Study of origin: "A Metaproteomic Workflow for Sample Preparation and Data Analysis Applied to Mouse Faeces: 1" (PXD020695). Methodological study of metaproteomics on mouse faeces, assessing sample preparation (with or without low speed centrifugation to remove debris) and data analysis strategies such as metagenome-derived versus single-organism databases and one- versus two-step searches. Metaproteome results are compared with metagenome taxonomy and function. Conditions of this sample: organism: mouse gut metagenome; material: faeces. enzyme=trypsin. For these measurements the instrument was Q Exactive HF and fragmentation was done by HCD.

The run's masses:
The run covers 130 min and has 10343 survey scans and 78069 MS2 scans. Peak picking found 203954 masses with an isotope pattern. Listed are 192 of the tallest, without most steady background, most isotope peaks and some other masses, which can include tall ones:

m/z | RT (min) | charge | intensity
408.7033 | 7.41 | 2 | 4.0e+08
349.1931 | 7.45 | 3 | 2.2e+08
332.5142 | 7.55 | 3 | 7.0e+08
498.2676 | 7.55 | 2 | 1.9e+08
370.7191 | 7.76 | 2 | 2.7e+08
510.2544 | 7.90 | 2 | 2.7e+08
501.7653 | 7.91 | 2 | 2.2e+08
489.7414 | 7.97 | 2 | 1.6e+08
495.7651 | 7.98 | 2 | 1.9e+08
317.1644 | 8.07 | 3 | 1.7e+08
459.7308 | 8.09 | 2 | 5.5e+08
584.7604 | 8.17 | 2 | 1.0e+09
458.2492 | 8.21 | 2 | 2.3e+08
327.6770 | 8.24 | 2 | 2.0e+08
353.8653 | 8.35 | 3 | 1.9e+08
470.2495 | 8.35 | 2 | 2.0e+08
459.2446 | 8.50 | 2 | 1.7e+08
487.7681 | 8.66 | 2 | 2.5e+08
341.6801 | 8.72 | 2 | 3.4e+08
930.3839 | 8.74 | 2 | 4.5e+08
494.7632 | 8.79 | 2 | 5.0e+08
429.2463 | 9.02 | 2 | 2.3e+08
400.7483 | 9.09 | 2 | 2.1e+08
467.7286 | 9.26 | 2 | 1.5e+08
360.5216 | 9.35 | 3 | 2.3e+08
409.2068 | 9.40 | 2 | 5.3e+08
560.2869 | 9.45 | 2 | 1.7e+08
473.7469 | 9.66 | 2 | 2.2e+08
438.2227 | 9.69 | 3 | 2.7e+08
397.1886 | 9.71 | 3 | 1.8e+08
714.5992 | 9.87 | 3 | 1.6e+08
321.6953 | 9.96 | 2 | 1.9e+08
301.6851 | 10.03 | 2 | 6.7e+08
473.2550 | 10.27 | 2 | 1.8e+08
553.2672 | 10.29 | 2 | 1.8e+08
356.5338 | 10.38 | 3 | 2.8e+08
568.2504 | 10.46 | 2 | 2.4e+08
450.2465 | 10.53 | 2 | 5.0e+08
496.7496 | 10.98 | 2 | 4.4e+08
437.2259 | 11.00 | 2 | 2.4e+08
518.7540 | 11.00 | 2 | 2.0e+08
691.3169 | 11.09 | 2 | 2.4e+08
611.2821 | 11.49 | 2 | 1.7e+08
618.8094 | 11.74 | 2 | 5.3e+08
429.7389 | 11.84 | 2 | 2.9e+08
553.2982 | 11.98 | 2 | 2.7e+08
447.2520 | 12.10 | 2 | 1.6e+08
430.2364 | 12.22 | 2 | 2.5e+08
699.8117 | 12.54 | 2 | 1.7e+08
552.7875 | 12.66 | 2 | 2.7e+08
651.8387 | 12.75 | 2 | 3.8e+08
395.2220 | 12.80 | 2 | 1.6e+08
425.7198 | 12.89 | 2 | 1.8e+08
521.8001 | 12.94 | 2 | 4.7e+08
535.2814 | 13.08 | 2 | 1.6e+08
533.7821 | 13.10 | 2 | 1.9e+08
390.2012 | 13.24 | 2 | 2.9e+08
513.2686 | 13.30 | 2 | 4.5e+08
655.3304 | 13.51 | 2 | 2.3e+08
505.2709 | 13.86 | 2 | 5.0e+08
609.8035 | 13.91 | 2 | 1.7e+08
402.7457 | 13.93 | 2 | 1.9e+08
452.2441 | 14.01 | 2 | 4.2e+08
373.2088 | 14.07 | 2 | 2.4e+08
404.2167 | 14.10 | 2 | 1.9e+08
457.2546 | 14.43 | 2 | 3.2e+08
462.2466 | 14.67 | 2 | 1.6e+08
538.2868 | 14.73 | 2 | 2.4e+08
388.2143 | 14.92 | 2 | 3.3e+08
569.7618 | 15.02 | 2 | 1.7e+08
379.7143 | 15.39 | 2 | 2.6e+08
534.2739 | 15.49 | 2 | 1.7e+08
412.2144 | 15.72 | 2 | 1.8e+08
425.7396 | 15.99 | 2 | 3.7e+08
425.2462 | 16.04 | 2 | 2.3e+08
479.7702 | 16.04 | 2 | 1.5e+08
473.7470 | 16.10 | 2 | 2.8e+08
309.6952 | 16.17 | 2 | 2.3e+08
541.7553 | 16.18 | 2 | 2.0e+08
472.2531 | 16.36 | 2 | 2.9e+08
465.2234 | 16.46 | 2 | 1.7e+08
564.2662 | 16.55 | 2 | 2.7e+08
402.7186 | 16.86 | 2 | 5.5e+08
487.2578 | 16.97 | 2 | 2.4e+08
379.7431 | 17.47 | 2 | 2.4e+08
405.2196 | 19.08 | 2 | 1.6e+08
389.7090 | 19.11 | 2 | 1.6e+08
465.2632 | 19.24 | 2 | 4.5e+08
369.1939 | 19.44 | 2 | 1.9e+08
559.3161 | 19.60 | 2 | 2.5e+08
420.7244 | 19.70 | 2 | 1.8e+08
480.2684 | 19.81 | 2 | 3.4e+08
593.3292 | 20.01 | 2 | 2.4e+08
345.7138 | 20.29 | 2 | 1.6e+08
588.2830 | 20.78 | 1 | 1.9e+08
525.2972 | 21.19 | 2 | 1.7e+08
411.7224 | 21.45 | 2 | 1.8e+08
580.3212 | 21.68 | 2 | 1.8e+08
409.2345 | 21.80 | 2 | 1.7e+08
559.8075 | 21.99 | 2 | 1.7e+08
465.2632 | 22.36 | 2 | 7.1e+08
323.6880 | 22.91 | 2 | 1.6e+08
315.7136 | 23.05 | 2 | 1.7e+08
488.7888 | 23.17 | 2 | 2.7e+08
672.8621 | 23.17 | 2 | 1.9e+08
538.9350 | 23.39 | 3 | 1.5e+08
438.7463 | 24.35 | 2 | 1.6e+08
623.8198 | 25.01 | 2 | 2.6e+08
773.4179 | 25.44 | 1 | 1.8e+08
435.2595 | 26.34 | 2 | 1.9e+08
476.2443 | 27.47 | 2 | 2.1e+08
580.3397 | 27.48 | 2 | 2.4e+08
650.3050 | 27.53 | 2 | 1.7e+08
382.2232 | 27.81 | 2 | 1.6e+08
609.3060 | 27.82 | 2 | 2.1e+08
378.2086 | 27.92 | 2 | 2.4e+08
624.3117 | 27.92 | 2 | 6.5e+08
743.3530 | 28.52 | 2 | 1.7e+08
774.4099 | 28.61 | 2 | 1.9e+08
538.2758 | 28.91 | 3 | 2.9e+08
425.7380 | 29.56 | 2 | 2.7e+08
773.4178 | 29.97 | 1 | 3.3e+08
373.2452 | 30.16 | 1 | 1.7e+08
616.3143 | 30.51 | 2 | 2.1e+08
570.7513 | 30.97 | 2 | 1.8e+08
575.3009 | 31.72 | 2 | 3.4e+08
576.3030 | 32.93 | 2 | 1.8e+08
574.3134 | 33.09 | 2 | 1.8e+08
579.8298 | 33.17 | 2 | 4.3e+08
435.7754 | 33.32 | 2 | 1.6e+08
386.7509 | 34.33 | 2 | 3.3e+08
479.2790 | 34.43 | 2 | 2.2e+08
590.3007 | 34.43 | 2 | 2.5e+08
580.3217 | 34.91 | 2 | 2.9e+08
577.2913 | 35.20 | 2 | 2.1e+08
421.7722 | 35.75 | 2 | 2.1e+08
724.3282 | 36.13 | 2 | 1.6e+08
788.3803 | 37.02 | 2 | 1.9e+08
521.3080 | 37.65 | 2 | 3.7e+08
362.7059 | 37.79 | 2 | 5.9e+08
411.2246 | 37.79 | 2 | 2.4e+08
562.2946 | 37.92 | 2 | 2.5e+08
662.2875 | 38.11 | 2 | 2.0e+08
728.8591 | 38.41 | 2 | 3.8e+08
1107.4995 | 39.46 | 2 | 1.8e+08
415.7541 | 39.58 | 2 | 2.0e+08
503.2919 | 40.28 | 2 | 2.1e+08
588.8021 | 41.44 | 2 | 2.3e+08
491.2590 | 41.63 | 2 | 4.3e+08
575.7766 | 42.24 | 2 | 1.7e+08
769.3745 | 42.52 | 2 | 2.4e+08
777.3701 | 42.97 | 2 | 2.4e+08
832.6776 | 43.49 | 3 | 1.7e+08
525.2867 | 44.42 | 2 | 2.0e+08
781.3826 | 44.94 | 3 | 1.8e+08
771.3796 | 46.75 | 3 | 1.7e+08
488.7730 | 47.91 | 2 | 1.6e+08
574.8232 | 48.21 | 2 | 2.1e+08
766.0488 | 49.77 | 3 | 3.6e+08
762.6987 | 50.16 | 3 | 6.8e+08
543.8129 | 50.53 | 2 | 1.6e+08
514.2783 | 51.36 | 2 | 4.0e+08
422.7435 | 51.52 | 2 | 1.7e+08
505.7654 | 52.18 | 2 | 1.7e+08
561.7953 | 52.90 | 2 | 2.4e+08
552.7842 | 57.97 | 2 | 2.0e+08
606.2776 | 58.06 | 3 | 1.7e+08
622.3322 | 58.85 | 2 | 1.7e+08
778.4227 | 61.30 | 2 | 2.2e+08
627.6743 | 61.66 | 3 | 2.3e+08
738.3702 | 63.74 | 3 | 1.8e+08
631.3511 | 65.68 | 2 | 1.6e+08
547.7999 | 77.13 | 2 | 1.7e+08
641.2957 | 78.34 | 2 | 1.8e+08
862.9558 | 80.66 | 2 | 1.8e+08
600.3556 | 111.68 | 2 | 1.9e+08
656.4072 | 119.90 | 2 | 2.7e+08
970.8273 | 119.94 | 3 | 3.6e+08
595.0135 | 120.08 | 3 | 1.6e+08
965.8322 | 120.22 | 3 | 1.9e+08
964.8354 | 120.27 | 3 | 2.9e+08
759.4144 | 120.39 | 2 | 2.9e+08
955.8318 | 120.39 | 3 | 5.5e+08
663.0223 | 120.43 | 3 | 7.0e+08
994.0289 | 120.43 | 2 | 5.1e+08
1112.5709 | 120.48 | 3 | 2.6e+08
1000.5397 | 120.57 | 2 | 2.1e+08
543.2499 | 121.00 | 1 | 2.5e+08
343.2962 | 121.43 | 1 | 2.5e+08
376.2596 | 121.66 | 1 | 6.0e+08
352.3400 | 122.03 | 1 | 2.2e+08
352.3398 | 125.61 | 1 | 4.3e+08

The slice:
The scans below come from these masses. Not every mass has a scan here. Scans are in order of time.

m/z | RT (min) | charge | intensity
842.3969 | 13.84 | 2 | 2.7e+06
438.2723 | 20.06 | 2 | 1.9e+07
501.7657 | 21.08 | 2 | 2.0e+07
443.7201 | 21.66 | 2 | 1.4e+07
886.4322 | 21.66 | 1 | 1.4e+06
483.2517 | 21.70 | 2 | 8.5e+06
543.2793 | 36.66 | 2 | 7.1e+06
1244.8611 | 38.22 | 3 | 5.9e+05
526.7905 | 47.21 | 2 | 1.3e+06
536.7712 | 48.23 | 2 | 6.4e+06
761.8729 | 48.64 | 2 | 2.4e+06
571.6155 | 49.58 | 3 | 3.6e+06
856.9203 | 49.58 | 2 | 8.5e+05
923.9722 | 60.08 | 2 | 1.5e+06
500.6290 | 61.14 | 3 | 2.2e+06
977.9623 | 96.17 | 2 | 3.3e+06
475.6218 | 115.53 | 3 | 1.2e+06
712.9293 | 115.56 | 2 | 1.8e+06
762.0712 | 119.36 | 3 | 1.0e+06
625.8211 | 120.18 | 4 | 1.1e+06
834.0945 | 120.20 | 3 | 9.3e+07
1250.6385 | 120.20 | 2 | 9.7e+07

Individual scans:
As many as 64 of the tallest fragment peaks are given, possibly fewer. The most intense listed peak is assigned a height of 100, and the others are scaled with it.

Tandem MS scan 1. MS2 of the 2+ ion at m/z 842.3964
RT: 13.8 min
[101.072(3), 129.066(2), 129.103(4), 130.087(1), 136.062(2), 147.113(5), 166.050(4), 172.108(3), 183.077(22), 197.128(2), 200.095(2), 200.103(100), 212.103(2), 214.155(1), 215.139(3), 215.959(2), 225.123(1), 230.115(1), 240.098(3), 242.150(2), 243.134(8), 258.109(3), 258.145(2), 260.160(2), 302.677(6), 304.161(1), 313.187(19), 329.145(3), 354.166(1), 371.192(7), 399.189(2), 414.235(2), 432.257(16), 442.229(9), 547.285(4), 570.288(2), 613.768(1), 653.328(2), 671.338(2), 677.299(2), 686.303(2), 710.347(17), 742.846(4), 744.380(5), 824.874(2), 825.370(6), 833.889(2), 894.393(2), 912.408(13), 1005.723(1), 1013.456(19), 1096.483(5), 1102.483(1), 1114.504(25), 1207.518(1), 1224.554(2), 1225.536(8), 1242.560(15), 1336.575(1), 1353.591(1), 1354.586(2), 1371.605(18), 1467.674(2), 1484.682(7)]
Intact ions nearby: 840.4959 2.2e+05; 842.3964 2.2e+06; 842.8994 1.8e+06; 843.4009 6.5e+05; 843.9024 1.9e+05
Call: no reliable match

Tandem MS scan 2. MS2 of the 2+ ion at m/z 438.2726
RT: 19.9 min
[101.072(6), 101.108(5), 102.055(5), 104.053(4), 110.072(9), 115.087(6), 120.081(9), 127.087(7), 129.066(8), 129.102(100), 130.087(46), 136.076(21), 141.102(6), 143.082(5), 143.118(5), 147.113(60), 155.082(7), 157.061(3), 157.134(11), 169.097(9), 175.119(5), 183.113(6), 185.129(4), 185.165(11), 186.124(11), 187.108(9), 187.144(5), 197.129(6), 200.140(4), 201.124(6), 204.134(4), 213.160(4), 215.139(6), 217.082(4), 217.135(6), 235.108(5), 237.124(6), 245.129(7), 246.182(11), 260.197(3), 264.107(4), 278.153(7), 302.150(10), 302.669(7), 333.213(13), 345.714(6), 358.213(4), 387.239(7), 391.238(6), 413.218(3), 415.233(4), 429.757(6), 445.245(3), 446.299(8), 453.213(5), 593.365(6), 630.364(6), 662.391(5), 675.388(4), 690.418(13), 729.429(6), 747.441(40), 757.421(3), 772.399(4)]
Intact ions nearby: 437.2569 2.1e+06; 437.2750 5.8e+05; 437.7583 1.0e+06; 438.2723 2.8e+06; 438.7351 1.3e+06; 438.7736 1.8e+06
Call: KGPFISVK
Confidence: 0.99
Peak labels: y1 +K 147.113, y2 +V 246.182, y3 +S 333.213, y4 +I 446.299, y5 +F 593.365, y6 +P 690.418, y6^2 345.714, y7 +G 747.441, b2 +KG 186.124, b6 630.364, b7 +V 729.429, y1-18 129.102, y1-17 130.087, y4-17^2 215.139, b2-17 169.097, b4-17 413.218, a1 101.108, precursor-17^2 429.757, GP-28 internal 127.087, GP internal 155.082, IS-18 internal 183.113, SV internal 187.108, IS internal 201.124, PF-28 internal 217.135, PF internal 245.129, GPF internal 302.150, PFI internal 358.213, GPFI internal 415.233, PFIS internal 445.245, Imm-F 120.081

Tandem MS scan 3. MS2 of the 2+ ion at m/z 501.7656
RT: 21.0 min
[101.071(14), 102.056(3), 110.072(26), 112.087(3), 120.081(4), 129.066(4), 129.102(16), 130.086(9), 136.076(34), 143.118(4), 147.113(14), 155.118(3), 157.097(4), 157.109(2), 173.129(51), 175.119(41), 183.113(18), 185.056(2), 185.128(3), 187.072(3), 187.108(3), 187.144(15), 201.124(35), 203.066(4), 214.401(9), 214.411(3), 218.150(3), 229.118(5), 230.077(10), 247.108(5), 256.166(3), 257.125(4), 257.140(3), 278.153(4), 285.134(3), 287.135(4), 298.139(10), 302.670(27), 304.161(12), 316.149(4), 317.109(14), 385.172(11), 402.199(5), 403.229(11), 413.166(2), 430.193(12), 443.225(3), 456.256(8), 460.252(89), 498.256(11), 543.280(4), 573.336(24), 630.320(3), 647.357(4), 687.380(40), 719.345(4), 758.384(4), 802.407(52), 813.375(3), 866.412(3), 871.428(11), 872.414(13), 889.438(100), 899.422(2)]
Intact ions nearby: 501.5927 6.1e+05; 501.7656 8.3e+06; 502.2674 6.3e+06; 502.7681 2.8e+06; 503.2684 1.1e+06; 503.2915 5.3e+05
Call: ISDNIGVER
Confidence: 0.99
Peak labels: y1 +R 175.119, y2 +E 304.161, y3 +V 403.229, y4 +G 460.252, y5 +I 573.336, y6 +N 687.380, y7 +D 802.407, y8 +S 889.438, b2 +IS 201.124, b3 +D 316.149, b4 +N 430.193, b5 +I 543.280, y1-18 157.109, y2-17 287.135, y4-17 443.225, y8-18 871.428, y8-17 872.414, b2-18 183.113, b3-18 298.139, b4-17 413.166, a2 173.129, a4 402.199, GV-28 internal 129.102, GV internal 157.097, SD-18 internal 185.056, SD internal 203.066, VE internal 229.118, DN internal 230.077, SDN internal 317.109, Imm-E 102.056, Imm-R-17 112.087

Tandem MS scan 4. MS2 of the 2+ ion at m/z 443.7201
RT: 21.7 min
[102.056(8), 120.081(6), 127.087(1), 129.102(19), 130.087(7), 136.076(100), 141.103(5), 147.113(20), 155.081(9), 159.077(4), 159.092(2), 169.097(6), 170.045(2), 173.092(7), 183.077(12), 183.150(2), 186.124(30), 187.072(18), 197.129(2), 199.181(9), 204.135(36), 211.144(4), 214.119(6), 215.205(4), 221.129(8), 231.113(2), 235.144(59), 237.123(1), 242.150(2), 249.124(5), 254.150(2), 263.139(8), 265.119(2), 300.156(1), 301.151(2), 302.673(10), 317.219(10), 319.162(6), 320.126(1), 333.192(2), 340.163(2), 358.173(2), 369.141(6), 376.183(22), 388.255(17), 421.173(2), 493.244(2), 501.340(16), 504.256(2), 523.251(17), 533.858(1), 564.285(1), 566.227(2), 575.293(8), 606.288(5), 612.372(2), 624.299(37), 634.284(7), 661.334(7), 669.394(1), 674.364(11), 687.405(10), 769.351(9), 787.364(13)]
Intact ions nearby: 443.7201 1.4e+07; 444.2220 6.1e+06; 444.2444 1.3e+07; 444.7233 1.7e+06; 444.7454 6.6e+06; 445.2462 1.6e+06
Call: VYTFGDGK
Confidence: 0.99
Peak labels: y1 +K 147.113, y2 +G 204.135, y3 +D 319.162, y4 +G 376.183, y5 +F 523.251, y6 +T 624.299, y7 +Y 787.364, b2 +VY 263.139, y1-18 129.102, y1-17 130.087, y2-18 186.124, y3-18 301.151, y4-18 358.173, y6-18 606.288, y7-18 769.351, b4-18 493.244, a2 235.144, TF-28 internal 221.129, TF-18 internal 231.113, YT-28 internal 237.123, TF internal 249.124, YT internal 265.119, FGD internal 320.126, TFGD internal 421.173, Imm-F 120.081, Imm-Y 136.076

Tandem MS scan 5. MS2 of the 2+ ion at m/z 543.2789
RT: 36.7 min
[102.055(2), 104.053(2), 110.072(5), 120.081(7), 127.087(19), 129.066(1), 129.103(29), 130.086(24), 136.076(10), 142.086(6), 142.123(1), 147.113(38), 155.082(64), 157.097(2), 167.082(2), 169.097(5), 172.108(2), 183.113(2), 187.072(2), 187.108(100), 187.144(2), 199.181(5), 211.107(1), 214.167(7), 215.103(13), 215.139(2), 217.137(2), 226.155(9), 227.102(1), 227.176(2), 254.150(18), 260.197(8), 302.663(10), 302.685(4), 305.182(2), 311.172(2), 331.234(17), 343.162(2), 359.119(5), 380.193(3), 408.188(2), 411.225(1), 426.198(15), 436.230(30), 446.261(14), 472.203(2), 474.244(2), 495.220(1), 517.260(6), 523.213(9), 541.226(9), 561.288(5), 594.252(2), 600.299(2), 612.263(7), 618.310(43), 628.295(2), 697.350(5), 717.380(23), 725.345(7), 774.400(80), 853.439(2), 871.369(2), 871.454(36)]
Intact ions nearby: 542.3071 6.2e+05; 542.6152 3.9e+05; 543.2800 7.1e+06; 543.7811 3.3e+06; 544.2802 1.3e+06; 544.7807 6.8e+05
Call: DVPGVGDDALK
Confidence: 0.99
Peak labels: y1 +K 147.113, y2 +L 260.197, y3 +A 331.234, y4 +D 446.261, y5 +D 561.288, y6 +G 618.310, y7 +V 717.380, y8 +G 774.400, y9 +P 871.454, y9^2 436.230, b2 +DV 215.103, y1-18 129.103, y1-17 130.086, y6-18 600.299, y9-18 853.439, a2 187.108, PG-28 internal 127.087, PG internal 155.082, GV internal 157.097, DA internal 187.072, VPG internal 254.150, PGVG internal 311.172, GDDA internal 359.119, PGVGD internal 426.198, PGVGDD internal 541.226

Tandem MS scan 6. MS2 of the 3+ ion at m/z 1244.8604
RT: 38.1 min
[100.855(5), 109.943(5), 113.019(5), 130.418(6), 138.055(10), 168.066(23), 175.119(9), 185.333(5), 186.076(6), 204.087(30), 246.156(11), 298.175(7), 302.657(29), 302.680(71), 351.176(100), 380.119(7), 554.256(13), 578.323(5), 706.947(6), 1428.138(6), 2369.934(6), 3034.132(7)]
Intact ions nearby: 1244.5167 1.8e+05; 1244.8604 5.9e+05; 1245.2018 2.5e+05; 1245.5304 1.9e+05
Call: no peptide assigned

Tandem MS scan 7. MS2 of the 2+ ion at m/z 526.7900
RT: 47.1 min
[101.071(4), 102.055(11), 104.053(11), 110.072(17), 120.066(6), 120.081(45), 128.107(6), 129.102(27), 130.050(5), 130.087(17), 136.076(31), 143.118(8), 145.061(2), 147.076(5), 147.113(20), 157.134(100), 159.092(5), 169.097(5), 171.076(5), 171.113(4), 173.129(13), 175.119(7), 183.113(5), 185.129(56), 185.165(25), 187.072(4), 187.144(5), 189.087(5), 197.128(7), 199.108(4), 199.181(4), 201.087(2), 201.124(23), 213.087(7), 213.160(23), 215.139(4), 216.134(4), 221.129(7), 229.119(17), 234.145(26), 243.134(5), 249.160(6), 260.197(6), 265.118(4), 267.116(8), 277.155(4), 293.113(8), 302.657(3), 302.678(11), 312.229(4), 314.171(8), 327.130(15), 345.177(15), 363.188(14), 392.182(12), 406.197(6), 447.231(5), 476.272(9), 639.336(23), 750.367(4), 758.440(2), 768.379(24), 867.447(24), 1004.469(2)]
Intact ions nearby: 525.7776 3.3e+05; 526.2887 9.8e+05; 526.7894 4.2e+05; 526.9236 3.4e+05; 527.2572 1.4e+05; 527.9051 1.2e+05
Call: ALVEYIESK as its M+1 isotope
Confidence: 0.99
Peak labels: y1 +K 147.113, y2 +S 234.145, y3 +E 363.188, y4 +I 476.272, y5 +Y 639.336, y6 +E 768.379, y7 +V 867.447, b2 +AL 185.129, y1-18 129.102, y1-17 130.087, y2-18 216.134, y3-18 345.177, y6-18 750.367, a2 157.134, LV-28 internal 185.165, VE-28 internal 201.124, LV internal 213.160, IE-28 internal 215.139, VE internal 229.119, IE internal 243.134, YI-28 internal 249.160, EY-28 internal 265.118, YI internal 277.155, EY internal 293.113, VEY internal 392.182, EYI internal 406.197, Imm-E 102.055, Imm-Y 136.076

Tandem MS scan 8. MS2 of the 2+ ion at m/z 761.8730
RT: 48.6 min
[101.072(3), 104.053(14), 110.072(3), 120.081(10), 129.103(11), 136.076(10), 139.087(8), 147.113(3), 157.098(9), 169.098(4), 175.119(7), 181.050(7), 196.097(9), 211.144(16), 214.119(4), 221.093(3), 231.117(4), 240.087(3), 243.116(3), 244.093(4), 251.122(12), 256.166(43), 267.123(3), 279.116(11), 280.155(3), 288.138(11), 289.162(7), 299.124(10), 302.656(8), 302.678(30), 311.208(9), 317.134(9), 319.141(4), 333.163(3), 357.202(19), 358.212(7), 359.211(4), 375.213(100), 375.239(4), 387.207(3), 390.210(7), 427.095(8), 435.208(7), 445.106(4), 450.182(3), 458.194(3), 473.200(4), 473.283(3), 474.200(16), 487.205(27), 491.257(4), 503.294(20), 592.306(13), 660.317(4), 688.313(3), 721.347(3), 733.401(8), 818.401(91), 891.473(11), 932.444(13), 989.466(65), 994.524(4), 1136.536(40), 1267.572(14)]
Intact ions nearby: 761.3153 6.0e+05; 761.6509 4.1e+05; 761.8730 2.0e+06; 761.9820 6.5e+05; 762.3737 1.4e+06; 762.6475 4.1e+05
Call: VGVMFGNPETTTGGR
Confidence: 0.99
Peak labels: y1 +R 175.119, y3 +GG 289.162, y4 +T 390.210, y5 +T 491.257, y6 +T 592.306, y7 +E 721.347, y8 +P 818.401, y9 +N 932.444, y10 +G 989.466, y11 +F 1136.536, y12 +M 1267.572, b2 +VG 157.098, b3 +V 256.166, b4 +M 387.207, b2-18 139.087, b7-17 688.313, a2 129.103, a4 359.211, VM internal 231.117, MF-28 internal 251.122, MF internal 279.116, GVM internal 288.138, FGN internal 319.141, GVMF internal 435.208, MFGN internal 450.182, Imm-M 104.053, Imm-F 120.081

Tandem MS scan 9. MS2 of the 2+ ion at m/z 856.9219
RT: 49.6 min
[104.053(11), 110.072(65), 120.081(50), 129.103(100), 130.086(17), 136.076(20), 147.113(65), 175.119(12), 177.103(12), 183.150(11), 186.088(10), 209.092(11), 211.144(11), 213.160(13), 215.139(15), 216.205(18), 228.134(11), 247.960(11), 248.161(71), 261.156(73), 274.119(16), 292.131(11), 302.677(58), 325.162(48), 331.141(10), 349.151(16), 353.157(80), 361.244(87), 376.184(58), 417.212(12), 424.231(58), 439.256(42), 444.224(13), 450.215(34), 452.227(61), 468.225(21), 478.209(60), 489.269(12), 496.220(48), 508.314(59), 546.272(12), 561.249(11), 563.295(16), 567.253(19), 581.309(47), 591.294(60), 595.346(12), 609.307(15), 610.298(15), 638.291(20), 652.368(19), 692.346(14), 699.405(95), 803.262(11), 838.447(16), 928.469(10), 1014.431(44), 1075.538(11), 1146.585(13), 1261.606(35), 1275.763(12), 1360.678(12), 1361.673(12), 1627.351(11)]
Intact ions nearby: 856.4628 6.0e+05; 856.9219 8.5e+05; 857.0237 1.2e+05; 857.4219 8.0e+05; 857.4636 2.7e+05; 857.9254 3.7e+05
Call: ASGHVDAFNDPLIDNK
Confidence: 0.99
Peak labels: y1 +K 147.113, y2 +N 261.156, y3 +D 376.184, y4 +I 489.269, y6 +PL 699.405, y8 +ND 928.469, y9 +F 1075.538, y10 +A 1146.585, y11 +D 1261.606, y12 +V 1360.678, b4 353.157, b5 +V 452.227, b6 +D 567.253, b7 +A 638.291, b10 +FND 1014.431, y1-18 129.103, y1-17 130.086, a4 325.162, a5 424.231, a7 610.298, DPLI internal 439.256, Imm-H 110.072, Imm-F 120.081, y12 13C 1361.673

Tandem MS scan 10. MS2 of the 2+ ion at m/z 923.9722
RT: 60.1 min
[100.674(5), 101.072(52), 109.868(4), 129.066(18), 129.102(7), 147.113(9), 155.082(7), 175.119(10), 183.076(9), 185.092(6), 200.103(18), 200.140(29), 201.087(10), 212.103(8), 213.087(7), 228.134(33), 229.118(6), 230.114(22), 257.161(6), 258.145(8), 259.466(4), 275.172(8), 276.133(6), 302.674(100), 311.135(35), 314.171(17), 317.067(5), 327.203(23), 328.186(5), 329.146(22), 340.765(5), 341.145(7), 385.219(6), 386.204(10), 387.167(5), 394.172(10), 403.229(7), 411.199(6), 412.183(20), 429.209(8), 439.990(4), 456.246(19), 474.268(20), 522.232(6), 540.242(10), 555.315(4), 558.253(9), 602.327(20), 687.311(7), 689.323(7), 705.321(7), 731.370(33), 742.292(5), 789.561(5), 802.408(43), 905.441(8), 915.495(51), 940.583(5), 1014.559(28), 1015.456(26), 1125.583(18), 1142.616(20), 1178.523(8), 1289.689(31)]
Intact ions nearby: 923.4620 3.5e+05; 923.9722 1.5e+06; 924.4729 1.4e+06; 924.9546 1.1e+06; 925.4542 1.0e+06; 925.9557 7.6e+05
Call: EAQTQFQVLAEQAQQK
Confidence: 0.99
Peak labels: y1 +K 147.113, y2 +Q 275.172, y3 +Q 403.229, y4 +A 474.268, y5 +Q 602.327, y6 +E 731.370, y7 +A 802.408, y8 +L 915.495, y9 +V 1014.559, y10 +Q 1142.616, y11 +F 1289.689, b2 +EA 201.087, b3 +Q 329.146, b5 +TQ 558.253, b6 +F 705.321, y1-18 129.102, y2-18 257.161, y2-17 258.145, y3-18 385.219, y3-17 386.204, y10-17 1125.583, b2-18 183.076, b3-18 311.135, b4-18 412.183, b5-18 540.242, b6-18 687.311, AQ internal 200.103, QV-28 internal 200.140, QT-18 internal 212.103, QV internal 228.134, QT internal 230.114, QF internal 276.133, LAE internal 314.171, AQTQ internal 429.209, Imm-Q 101.072

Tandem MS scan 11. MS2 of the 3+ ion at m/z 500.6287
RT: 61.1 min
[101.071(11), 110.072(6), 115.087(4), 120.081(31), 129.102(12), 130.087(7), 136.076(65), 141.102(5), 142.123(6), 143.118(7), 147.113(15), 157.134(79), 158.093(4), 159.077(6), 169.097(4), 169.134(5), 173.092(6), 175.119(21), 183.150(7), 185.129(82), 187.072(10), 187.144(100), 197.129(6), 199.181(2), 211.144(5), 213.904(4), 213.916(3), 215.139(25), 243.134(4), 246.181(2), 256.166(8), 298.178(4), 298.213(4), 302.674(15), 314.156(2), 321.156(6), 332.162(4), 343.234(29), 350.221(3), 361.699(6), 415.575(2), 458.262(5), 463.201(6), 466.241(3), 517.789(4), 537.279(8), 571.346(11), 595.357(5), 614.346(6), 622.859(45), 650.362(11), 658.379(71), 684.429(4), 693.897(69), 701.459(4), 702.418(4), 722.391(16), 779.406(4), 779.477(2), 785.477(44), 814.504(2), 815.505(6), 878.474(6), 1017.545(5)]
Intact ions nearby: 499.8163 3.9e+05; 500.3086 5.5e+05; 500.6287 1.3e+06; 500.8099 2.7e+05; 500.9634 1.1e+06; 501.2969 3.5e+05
Call: IAAPIRVELAQYR
Confidence: 0.99
Peak labels: y1 +R 175.119, y3 +QY 466.241, y4 +A 537.279, y5 +L 650.362, y6 +E 779.406, y7 +V 878.474, y8^2 +R 517.789, y10^2 +PI 622.859, y10^3 415.575, y11^2 +A 658.379, y12^2 +A 693.897, b2 +IA 185.129, b3 +A 256.166, y1-17 158.093, y2-17 321.156, y8-17 1017.545, y10-17^2 614.346, a2 157.134, AP-28 internal 141.102, AP internal 169.097, PI-28 internal 183.150, PI internal 211.144, EL-28 internal 215.139, EL internal 243.134, PIRVE internal 595.357, Imm-Q 101.071, Imm-Y 136.076

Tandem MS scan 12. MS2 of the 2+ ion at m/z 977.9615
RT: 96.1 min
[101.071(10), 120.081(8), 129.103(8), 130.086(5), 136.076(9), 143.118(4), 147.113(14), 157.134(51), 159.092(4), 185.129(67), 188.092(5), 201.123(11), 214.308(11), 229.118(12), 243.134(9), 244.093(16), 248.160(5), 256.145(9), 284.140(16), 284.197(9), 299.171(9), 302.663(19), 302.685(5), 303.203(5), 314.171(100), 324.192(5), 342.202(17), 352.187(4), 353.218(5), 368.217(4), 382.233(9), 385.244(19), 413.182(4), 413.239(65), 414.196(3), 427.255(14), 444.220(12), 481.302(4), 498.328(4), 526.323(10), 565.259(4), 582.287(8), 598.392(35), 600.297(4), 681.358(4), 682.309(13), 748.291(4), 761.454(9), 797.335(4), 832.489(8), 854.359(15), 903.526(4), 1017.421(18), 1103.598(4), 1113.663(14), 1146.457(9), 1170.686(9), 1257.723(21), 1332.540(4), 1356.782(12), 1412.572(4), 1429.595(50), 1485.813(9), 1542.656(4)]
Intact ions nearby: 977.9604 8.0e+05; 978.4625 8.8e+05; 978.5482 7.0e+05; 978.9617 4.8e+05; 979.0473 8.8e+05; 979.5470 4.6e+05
Call: ALEVLPWEYGDSESMTK
Confidence: 0.99
Peak labels: y1 +K 147.113, y2 +T 248.160, y6 682.309, y7 +D 797.335, y8 +G 854.359, y9 +Y 1017.421, y10 +E 1146.457, y11 +W 1332.540, y12 +P 1429.595, b2 +AL 185.129, b3 +E 314.171, b4 +V 413.239, b5 +L 526.323, y1-18 129.103, y1-17 130.086, y12-17 1412.572, a2 157.134, a4 385.244, a5 498.328, EV-28 internal 201.123, EV internal 229.118, LE internal 243.134, PW-28 internal 256.145, PW internal 284.140, LEV-18 internal 324.192, LEV internal 342.202, PWE internal 413.182, PWEYGD internal 748.291, Imm-Y 136.076, Imm-W 159.092

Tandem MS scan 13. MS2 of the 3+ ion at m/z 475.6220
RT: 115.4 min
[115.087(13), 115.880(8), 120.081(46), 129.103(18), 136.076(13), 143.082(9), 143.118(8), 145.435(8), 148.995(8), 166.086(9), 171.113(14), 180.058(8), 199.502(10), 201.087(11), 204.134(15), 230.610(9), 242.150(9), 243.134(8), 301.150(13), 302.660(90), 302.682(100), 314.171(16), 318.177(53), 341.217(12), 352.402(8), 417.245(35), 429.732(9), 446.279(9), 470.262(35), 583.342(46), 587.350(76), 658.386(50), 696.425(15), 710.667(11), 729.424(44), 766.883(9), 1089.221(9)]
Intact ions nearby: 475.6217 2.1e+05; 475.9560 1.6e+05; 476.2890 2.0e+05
Call: IGVAELIAAGLVNGK
Confidence: 0.99
Peak labels: y2 +GK 204.134, y3 +N 318.177, y4 +V 417.245, y6 +GL 587.350, y7 +A 658.386, y8 +A 729.424, b2 +IG 171.113, b4 +VA 341.217, b5 +E 470.262, b6 +L 583.342, b7 +I 696.425, y1-18 129.103, y3-17 301.150, a2 143.118, AA-28 internal 115.087, AA internal 143.082, AE internal 201.087, AGL internal 242.150, EL internal 243.134, AEL internal 314.171

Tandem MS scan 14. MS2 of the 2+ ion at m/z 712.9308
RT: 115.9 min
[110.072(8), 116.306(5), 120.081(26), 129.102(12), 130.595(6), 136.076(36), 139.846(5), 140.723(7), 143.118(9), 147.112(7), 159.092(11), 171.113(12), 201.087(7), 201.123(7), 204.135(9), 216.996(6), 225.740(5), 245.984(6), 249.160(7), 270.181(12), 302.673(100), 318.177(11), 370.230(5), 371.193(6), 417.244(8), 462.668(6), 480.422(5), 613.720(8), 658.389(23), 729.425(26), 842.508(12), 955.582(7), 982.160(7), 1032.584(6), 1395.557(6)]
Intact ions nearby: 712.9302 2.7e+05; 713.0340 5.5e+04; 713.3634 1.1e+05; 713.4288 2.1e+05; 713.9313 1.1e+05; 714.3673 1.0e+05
Same neutral mass as scan 13, in a different charge state and at about the same time. The peaks in common include that scan's b2, y2, y3, y4, y7 and y8.
Call: IGVAELIAAGLVNGK
Confidence: 0.99
Peak labels: y1 +K 147.112, y2 +G 204.135, y3 +N 318.177, y4 +V 417.244, y7 +AGL 658.389, y8 +A 729.425, y9 +I 842.508, y10 +L 955.582, b2 +IG 171.113, b3 +V 270.181, y1-18 129.102, a2 143.118

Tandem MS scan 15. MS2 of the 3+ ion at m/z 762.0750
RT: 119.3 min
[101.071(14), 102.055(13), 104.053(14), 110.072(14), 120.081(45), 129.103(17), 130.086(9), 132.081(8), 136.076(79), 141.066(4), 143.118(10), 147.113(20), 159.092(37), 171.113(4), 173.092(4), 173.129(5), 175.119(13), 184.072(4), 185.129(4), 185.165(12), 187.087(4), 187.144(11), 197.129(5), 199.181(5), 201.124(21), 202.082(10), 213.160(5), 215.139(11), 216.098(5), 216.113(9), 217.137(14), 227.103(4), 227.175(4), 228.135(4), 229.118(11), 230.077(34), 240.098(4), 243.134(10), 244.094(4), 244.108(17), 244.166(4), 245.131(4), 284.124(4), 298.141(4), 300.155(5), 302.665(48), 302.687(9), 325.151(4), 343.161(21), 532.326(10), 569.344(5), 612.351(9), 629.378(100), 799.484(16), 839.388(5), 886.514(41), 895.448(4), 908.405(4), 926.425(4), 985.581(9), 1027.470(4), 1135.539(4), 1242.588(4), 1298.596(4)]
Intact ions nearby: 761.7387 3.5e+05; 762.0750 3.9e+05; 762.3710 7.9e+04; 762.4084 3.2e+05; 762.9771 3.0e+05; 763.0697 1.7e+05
Call: NDLEGLEHLNYVSGIPPFLR as its M+1 isotope
Confidence: 0.90
Peak labels: y1 +R 175.119, y4 +PFL 532.326, y5 +P 629.378, y7 +GI 799.484, y8 +S 886.514, y9 +V 985.581, b2 +ND 230.077, b3 +L 343.161, b8 908.405, b10 +LN 1135.539, b11 +Y 1298.596, y5-17 612.351, b3-18 325.151, a2 202.082, GL-28 internal 143.118, GL internal 171.113, DL-28 internal 201.124, LE-28 internal 215.139, LN internal 228.135, DL internal 229.118, LE internal 243.134, PF internal 245.131, LEG internal 300.155, Imm-E 102.055, Imm-H 110.072, Imm-F 120.081, Imm-Y 136.076

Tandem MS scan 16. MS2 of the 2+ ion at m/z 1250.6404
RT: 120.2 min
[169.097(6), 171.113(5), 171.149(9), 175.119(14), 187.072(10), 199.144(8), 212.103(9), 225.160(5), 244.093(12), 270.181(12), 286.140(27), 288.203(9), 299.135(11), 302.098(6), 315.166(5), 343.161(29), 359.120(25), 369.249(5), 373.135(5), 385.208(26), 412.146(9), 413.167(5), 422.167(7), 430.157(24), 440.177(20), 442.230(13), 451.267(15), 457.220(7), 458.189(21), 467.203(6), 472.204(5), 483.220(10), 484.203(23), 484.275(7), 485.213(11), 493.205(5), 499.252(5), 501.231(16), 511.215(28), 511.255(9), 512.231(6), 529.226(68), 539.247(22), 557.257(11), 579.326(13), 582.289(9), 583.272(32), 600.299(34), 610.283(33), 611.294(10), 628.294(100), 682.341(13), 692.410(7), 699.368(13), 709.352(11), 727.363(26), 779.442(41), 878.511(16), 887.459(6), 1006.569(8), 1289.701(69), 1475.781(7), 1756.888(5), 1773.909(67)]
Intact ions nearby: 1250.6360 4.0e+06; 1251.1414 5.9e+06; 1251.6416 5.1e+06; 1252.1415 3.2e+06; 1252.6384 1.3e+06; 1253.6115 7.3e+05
Call: VVGGEDAVPNSWPWQVSLQYLR
Confidence: 0.99
Peak labels: y1 +R 175.119, y2 +L 288.203, y3 +Y 451.267, y4 +Q 579.326, y5 +L 692.410, y6 +S 779.442, y7 +V 878.511, y8 +Q 1006.569, y10 +PW 1289.701, y11 +W 1475.781, y14 +PNS 1773.909, y14^2 887.459, b2 +VV 199.144, b5 +GGE 442.230, b6 +D 557.257, b7 +A 628.294, b8 +V 727.363, y14-17 1756.888, b6-18 539.247, b7-18 610.283, b8-18 709.352, a2 171.149, a7 600.299, a8 699.368, AV internal 171.113, GE internal 187.072, PN internal 212.103, GGE internal 244.093, DAV internal 286.140, PNS internal 299.135, GED internal 302.098, QVS internal 315.166, VGGE internal 343.161, GGED internal 359.120, GEDA internal 373.135, PNSW internal 485.213

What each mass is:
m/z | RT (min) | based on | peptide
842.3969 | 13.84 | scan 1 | unlabelled
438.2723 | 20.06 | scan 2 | KGPFISVK
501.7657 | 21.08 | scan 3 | ISDNIGVER
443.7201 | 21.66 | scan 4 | VYTFGDGK
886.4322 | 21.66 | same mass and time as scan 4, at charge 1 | VYTFGDGK
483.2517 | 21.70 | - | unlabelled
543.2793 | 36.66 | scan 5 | DVPGVGDDALK
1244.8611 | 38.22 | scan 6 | unlabelled
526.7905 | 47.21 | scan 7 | ALVEYIESK as its M+1 isotope
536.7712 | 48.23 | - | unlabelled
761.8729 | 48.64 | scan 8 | VGVMFGNPETTTGGR
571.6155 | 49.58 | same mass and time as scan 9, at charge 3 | ASGHVDAFNDPLIDNK
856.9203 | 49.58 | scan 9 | ASGHVDAFNDPLIDNK
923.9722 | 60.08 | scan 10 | EAQTQFQVLAEQAQQK
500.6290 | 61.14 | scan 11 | IAAPIRVELAQYR
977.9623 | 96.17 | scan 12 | ALEVLPWEYGDSESMTK
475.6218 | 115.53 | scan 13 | IGVAELIAAGLVNGK
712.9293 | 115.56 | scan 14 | IGVAELIAAGLVNGK
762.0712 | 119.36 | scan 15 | NDLEGLEHLNYVSGIPPFLR as its M+1 isotope
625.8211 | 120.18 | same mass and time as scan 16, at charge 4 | VVGGEDAVPNSWPWQVSLQYLR
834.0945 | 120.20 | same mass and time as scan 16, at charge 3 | VVGGEDAVPNSWPWQVSLQYLR
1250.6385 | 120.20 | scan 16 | VVGGEDAVPNSWPWQVSLQYLR